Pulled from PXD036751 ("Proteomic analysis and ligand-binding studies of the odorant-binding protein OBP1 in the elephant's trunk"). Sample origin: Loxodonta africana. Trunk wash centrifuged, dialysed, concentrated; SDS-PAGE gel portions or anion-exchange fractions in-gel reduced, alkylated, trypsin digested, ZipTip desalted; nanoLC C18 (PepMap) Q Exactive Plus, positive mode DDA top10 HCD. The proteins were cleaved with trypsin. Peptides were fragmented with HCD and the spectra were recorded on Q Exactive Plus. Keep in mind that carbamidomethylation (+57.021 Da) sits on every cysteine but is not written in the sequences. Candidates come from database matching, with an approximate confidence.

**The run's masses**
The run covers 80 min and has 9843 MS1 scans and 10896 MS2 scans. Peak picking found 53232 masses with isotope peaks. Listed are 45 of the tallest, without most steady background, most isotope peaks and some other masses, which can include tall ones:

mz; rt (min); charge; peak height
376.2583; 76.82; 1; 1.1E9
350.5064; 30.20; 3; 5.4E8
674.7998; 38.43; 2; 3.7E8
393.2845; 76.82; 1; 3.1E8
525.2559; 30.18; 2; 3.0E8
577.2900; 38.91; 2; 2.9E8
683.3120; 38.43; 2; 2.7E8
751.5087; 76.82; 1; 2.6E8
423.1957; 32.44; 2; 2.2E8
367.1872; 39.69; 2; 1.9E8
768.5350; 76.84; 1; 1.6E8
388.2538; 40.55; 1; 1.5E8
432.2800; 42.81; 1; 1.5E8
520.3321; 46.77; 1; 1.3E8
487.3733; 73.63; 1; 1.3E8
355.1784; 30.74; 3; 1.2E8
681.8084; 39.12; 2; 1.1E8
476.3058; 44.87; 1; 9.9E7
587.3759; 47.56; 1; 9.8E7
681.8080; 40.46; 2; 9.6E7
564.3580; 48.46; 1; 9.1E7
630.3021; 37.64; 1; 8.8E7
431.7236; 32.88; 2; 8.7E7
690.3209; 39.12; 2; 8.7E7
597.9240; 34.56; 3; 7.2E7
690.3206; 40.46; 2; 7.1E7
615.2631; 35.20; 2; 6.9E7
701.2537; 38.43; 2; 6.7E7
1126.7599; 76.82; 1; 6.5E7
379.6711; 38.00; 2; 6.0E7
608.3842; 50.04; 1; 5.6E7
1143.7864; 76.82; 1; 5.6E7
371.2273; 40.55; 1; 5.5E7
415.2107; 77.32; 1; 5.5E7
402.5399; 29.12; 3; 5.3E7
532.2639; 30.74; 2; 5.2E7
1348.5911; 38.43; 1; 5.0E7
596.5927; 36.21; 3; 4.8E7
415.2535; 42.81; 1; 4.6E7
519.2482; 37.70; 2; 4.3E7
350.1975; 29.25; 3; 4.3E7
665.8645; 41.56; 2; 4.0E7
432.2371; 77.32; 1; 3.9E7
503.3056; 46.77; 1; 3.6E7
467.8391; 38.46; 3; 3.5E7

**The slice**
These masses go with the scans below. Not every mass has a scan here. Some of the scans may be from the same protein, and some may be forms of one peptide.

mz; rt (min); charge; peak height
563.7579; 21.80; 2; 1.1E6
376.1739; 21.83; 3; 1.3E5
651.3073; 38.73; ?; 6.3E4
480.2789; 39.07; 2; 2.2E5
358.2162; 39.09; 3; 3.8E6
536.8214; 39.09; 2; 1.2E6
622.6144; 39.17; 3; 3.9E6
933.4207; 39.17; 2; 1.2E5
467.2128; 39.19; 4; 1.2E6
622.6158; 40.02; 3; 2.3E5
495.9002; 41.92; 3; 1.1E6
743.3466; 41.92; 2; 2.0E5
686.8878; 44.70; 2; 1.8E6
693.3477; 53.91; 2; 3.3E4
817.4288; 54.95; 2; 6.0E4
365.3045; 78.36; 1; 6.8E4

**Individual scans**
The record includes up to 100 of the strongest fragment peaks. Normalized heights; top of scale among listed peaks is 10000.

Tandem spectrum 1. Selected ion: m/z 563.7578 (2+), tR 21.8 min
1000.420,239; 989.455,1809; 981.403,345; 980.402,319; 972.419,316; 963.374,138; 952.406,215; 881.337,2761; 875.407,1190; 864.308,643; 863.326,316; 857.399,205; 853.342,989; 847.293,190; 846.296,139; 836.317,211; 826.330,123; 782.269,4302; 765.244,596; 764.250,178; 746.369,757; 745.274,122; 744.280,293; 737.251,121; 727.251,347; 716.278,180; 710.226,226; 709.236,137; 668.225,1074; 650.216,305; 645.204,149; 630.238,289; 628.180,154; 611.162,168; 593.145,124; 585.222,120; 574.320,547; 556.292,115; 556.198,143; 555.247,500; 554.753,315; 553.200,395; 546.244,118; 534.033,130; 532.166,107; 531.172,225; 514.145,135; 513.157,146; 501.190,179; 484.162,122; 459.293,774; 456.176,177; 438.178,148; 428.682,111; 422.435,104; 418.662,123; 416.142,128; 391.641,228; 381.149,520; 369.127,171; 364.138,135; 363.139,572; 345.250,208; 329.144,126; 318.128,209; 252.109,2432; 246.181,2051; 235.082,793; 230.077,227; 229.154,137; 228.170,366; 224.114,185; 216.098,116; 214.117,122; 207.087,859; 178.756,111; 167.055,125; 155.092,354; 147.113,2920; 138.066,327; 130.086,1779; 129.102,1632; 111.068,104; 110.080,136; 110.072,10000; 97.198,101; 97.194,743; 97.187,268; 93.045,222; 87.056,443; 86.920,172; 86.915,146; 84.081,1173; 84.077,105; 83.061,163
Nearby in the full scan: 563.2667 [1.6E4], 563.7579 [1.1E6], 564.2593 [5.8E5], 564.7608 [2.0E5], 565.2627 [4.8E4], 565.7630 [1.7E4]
First choice: HNEGDDNVVK - secure, 99%
Fragment annotation:
84.081	K-NH3 immonium
87.056	N immonium
110.072	H immonium
129.102	y1-H2O
130.086	y1-NH3
147.113	y1
214.117	NV internal
224.114	a2
228.170	y2-H2O
229.154	y2-NH3
230.077	DN internal
235.082	b2-NH3
246.181	y2
252.109	b2
329.144	DNV internal
345.250	y3
363.139	b3-H2O
381.149	b3
391.641	b7++
416.142	NEGD internal
438.178	b4
459.293	y4
553.200	b5
554.753	parent-H2O++
555.247	parent-NH3++
574.320	y5
650.216	b6-H2O
668.225	b6
746.369	y7
764.250	b7-H2O
765.244	b7-NH3
782.269	b7
853.342	a8
857.399	y8-H2O
863.326	b8-H2O
864.308	b8-NH3
875.407	y8
881.337	b8
952.406	a9
963.374	b9-NH3
972.419	y9-NH3
980.402	b9
981.403	b9 isotope
989.455	y9

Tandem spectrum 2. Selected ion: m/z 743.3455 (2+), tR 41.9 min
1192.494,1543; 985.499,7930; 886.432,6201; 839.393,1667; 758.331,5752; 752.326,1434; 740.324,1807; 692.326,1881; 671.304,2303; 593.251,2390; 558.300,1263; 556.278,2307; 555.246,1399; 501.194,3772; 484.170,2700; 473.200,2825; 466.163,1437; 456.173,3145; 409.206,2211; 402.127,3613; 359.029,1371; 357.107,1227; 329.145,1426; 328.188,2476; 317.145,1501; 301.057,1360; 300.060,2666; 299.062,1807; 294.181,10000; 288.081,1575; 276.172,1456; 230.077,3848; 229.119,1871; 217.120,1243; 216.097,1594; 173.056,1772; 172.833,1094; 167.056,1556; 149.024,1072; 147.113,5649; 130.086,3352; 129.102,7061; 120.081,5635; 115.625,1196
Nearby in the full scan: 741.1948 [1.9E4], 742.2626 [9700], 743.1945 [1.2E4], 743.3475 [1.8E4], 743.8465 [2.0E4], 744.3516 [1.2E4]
First choice: GDDNVVKSDFDFK - secure, 99%
Fragment annotation:
120.081	F immonium
129.102	y1-H2O
130.086	y1-NH3
147.113	y1
173.056	b2
230.077	DN internal
276.172	y2-H2O
288.081	b3
294.181	y2
329.145	DNV internal
402.127	b4
409.206	y3
473.200	a5
484.170	b5-NH3
501.194	b5
556.278	y4
671.304	y5
740.324	y6-H2O
758.331	y6
886.432	y7
985.499	y8

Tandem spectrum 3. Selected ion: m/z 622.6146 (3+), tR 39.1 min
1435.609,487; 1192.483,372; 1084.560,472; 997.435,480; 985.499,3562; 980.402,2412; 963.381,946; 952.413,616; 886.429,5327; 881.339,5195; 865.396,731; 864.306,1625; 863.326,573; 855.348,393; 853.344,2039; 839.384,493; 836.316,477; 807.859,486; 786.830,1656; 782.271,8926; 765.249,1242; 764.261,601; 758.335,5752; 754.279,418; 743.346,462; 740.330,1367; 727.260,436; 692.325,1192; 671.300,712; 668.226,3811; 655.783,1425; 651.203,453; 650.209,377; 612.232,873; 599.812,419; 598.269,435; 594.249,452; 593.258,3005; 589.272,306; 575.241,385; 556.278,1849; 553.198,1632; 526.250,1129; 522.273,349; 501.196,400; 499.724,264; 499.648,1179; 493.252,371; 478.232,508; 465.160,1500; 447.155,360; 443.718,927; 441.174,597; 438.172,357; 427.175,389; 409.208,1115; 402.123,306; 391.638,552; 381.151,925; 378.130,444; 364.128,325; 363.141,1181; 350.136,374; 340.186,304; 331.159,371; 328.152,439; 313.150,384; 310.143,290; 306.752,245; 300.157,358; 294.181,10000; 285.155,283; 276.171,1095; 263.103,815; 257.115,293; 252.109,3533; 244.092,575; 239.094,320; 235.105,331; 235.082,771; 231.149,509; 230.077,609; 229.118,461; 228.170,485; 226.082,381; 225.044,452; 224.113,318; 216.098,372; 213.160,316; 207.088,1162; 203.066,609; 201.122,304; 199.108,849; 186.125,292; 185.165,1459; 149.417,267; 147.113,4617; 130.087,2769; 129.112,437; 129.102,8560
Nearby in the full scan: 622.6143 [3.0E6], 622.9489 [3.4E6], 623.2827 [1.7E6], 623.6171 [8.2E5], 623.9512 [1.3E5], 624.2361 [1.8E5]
Against scan 2, this peptide measures about 380.15 Da heavier. Shared peaks include that scan's y1, y2, y3, y4, y5, y6, y7 and y8. Moved by the same mass: scan 2's b2 to 553.198 (b5 here), b3 to 668.226 (b6 here), b4 to 782.271 (b7 here), b5 to 881.339 (b8 here).
First choice: HNEGDDNVVKSDFDFK - secure, 99%
Fragment annotation:
129.102	y1-H2O
130.087	y1-NH3
147.113	y1
203.066	SD internal
216.098	NE-CO internal
224.113	a2
226.082	NE-H2O internal
228.170	VK internal
230.077	DN internal
235.082	b2-NH3
244.092	NE internal
252.109	b2
263.103	DF internal
276.171	y2-H2O
294.181	y2
313.150	KSD-H2O internal
331.159	KSD internal
350.136	SDF internal
363.141	b3-H2O
364.128	b3-NH3
378.130	DFD internal
381.151	b3
391.638	b7++
402.123	GDDN internal
409.208	y3
438.172	b4
441.174	b8++
443.718	y7++
465.160	SDFD internal
478.232	KSDF internal
493.252	y8++
553.198	b5
556.278	y4
598.269	b11++
599.812	y10++
650.209	b6-H2O
651.203	b6-NH3
655.783	b12++
668.226	b6
671.300	y5
740.330	y6-H2O
743.346	y13++
754.279	a7
758.335	y6
764.261	b7-H2O
765.249	b7-NH3
782.271	b7
786.830	b14++
807.859	y14++
853.344	a8
863.326	b8-H2O
864.306	b8-NH3
881.339	b8
886.429	y7
952.413	a9
963.381	b9-NH3
980.402	b9
985.499	y8
1084.560	y9

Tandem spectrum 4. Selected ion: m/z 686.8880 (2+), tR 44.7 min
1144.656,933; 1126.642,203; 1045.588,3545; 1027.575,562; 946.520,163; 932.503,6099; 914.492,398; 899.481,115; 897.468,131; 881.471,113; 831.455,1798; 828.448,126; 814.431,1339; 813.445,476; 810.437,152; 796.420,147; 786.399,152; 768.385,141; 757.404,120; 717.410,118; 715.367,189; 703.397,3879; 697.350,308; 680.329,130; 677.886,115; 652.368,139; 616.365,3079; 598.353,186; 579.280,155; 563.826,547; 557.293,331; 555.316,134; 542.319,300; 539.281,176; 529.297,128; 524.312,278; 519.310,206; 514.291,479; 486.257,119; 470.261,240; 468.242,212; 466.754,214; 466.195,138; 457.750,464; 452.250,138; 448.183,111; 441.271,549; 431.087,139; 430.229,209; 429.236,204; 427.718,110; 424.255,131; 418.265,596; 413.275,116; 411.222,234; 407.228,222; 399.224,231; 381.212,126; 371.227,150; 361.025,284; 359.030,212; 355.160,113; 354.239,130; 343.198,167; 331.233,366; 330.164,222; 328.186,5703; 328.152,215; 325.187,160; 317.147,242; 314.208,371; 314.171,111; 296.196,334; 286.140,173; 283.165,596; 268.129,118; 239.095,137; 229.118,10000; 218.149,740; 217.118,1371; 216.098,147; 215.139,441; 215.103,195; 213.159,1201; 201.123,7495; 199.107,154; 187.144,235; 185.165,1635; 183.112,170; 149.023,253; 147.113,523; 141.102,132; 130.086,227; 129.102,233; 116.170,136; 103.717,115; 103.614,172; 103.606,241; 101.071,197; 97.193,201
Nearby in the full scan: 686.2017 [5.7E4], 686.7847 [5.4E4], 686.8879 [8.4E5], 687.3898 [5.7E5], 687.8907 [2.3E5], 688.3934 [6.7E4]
First choice: DIVLTQSPTSLAK - favoured, 75% / another sequence or form - outside chance, 25%
Fragment annotation:
101.071	Q immonium
129.102	y1-H2O
130.086	y1-NH3
147.113	y1
185.165	IV-CO internal
187.144	LT-CO internal
199.107	PT internal
201.123	a2
213.159	IV internal
215.139	LT internal
216.098	QS internal
218.149	y2
229.118	b2
268.129	SPT-H2O internal
286.140	SPT internal
314.208	y3-NH3
317.147	TQS internal
328.186	b3
331.233	y3
343.198	y7-H2O++
399.224	PTSL internal
407.228	y8-H2O++
413.275	a4
418.265	y4
430.229	LTQS internal
441.271	b4
457.750	y9-H2O++
466.754	y9++
470.261	PTSLA internal
514.291	y10-H2O++
519.310	y5
524.312	b5-H2O
542.319	b5
563.826	y11-H2O++
598.353	y6-H2O
616.365	y6
652.368	b6-H2O
677.886	parent-H2O++
703.397	y7
757.404	b7
813.445	y8-H2O
814.431	y8-NH3
831.455	y8
914.492	y9-H2O
932.503	y9
1027.575	y10-H2O
1045.588	y10
1126.642	y11-H2O
1144.656	y11

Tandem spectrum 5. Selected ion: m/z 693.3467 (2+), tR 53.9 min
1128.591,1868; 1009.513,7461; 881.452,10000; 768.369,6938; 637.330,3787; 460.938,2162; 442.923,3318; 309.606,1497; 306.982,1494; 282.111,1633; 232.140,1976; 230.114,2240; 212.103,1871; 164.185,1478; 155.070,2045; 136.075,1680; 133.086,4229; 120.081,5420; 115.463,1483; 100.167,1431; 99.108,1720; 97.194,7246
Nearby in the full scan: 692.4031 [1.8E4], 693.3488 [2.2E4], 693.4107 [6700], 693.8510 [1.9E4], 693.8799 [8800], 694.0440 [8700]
First choice: GATFQLMELYGR - secure, 99%
Fragment annotation:
120.081	F immonium
136.075	Y immonium
212.103	b3-H2O
230.114	b3
232.140	y2
637.330	y5
768.369	y6
881.452	y7
1009.513	y8

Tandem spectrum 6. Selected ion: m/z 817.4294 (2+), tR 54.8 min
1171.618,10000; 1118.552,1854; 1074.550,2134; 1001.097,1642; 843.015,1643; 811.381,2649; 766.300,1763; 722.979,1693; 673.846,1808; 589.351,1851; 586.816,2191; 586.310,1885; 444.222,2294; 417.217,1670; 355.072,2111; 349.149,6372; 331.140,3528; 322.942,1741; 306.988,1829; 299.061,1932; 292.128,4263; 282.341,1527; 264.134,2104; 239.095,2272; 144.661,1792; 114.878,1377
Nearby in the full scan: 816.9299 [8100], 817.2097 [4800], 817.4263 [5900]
First choice: QYGIPEENILDLTK at M+1 - probable, 90%
Fragment annotation:
264.134	a2
292.128	b2
331.140	b3-H2O
349.149	b3
444.222	b4-H2O
586.310	y10++
586.816	y10++ isotope
589.351	y5
1074.550	y9
1171.618	y10

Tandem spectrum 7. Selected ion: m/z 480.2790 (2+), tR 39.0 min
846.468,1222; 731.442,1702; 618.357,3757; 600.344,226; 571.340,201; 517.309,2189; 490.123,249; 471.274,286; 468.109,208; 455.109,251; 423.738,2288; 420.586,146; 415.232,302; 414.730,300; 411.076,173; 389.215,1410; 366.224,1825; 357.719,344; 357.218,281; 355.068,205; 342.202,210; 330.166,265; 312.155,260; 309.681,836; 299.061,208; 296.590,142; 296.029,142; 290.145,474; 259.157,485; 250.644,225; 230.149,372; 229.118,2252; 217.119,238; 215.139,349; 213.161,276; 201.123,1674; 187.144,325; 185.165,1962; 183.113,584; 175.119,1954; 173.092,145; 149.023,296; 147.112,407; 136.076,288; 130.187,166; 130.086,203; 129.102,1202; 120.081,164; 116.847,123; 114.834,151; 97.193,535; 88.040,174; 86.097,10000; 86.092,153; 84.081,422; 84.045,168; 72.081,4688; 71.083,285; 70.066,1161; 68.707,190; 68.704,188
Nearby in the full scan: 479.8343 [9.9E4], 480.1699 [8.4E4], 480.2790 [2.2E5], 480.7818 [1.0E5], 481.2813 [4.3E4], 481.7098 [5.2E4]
First choice: LDLTKVDR - secure, 99%
Fragment annotation:
72.081	V immonium
84.081	K-NH3 immonium
86.097	L/I immonium
88.040	D immonium
175.119	y1
187.144	LT-CO internal
201.123	a2
215.139	LT internal
229.118	b2
230.149	TK internal
250.644	y4-NH3++
259.157	y4++
290.145	y2
309.681	y5++
312.155	DLT-H2O internal
330.166	DLT internal
342.202	b3
357.218	y6-H2O++
366.224	y6++
389.215	y3
414.730	y7-H2O++
415.232	y7-H2O++ isotope
423.738	y7++
471.274	parent-H2O++
517.309	y4
571.340	b5
600.344	y5-H2O
618.357	y5
731.442	y6
846.468	y7

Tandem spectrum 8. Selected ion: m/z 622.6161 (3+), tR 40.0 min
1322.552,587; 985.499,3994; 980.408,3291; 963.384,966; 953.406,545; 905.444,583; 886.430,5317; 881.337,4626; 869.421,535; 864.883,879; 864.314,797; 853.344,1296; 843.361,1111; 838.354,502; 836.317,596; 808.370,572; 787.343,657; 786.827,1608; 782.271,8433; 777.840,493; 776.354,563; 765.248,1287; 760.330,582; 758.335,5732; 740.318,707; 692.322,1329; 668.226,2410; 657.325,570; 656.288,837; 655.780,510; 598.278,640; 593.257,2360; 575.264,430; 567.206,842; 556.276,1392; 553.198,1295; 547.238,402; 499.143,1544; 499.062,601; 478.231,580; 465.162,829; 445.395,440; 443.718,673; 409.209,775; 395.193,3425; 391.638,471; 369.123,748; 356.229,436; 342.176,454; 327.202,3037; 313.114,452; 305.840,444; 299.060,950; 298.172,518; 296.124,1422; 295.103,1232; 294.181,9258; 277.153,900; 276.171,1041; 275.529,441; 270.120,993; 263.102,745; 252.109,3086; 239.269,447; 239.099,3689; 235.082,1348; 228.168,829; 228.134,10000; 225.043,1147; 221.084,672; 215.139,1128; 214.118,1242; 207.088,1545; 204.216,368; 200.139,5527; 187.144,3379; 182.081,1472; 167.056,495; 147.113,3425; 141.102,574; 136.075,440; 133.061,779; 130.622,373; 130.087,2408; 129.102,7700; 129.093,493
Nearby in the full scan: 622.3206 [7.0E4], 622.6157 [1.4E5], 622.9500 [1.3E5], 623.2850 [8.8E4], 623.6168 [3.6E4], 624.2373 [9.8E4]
The same precursor as scan 3. The peaks in common include that scan's y1, y2, y3, y4, y6, y7, y7++ and y8.
First choice: HNEGDDNVVKSDFDFK - secure, 99%
Fragment annotation:
129.102	y1-H2O
130.087	y1-NH3
147.113	y1
214.118	NV internal
228.168	VK internal
235.082	b2-NH3
252.109	b2
263.102	DF internal
276.171	y2-H2O
277.153	y2-NH3
294.181	y2
391.638	b7++
409.209	y3
443.718	y7++
465.162	SDFD internal
478.231	KSDF internal
553.198	b5
556.276	y4
655.780	b12++
657.325	y11++
668.226	b6
740.318	y6-H2O
758.335	y6
765.248	b7-NH3
782.271	b7
786.827	b14++
853.344	a8
864.314	b8-NH3
864.883	y15++
881.337	b8
886.430	y7
963.384	b9-NH3
980.408	b9
985.499	y8

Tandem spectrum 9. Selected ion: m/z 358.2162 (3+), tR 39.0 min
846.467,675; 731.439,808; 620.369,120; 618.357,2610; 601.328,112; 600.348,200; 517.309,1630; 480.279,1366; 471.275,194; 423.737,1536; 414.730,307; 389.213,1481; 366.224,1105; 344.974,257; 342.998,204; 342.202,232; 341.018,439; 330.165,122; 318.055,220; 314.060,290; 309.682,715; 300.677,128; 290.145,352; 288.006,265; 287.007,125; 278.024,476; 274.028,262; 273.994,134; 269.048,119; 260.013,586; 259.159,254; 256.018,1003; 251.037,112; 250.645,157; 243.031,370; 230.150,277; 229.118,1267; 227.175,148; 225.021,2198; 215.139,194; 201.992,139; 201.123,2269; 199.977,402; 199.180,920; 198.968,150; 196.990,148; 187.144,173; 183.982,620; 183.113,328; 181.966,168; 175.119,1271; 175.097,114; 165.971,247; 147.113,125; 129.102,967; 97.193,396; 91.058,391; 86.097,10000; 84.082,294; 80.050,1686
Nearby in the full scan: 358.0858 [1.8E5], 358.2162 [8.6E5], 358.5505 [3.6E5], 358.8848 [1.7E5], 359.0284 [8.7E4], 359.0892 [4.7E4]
Against scan 7, this peptide measures about 113.08 Da heavier. The two peak together, so the shorter may have broken off the longer in the ion source. Recurring here: that scan's y4, y4++, y5, y5++, y6, y6++, y7 and y7++. Moved by the same mass: that scan's b2 to 342.202 (b3 here).
First choice: ILDLTKVDR - secure, 99%
Fragment annotation:
84.082	K-NH3 immonium
86.097	L/I immonium
175.119	y1
187.144	LT-CO internal
199.180	a2
201.123	LD-CO internal
215.139	LT internal
227.175	b2
229.118	LD internal
230.150	TK internal
250.645	y4-NH3++
259.159	y4++
290.145	y2
300.677	y5-H2O++
309.682	y5++
330.165	DLT internal
342.202	b3
366.224	y6++
389.213	y3
414.730	y7-H2O++
423.737	y7++
471.275	y8-H2O++
480.279	y8++
517.309	y4
600.348	y5-H2O
601.328	y5-NH3
618.357	y5
731.439	y6
846.467	y7

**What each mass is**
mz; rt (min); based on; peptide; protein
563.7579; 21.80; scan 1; HNEGDDNVVK; Lipocalin/cytosolic fatty-acid binding domain-containing protein (G3TW30)
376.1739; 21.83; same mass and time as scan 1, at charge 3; HNEGDDNVVK; Lipocalin/cytosolic fatty-acid binding domain-containing protein (G3TW30)
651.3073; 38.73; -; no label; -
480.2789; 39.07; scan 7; LDLTKVDR; Lipocalin/cytosolic fatty-acid binding domain-containing protein (G3TW30)
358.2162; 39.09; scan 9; ILDLTKVDR; Lipocalin/cytosolic fatty-acid binding domain-containing protein (G3TW30)
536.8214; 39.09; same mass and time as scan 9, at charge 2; ILDLTKVDR; Lipocalin/cytosolic fatty-acid binding domain-containing protein (G3TW30)
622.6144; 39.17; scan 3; HNEGDDNVVKSDFDFK; Lipocalin/cytosolic fatty-acid binding domain-containing protein (G3TW30)
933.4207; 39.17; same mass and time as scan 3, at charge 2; HNEGDDNVVKSDFDFK; Lipocalin/cytosolic fatty-acid binding domain-containing protein (G3TW30)
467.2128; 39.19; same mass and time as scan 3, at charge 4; HNEGDDNVVKSDFDFK; Lipocalin/cytosolic fatty-acid binding domain-containing protein (G3TW30)
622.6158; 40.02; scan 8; HNEGDDNVVKSDFDFK; Lipocalin/cytosolic fatty-acid binding domain-containing protein (G3TW30)
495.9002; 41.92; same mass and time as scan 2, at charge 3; GDDNVVKSDFDFK; Lipocalin/cytosolic fatty-acid binding domain-containing protein (G3TW30)
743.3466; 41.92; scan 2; GDDNVVKSDFDFK; Lipocalin/cytosolic fatty-acid binding domain-containing protein (G3TW30)
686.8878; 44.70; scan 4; DIVLTQSPTSLAK (uncertain); -
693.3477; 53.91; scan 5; GATFQLMELYGR; Lipocalin/cytosolic fatty-acid binding domain-containing protein (G3TW30)
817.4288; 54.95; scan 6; QYGIPEENILDLTK at M+1; Lipocalin/cytosolic fatty-acid binding domain-containing protein (G3TW30)
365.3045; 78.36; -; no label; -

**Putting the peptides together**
- Scans 1, 2, 3, 5, 6, 7, 8 and 9: 7 peptides of Lipocalin/cytosolic fatty-acid binding domain-containing protein (G3TW30). These scans cover residues 16-31, 116-127 and 145-161 of its 167 residues.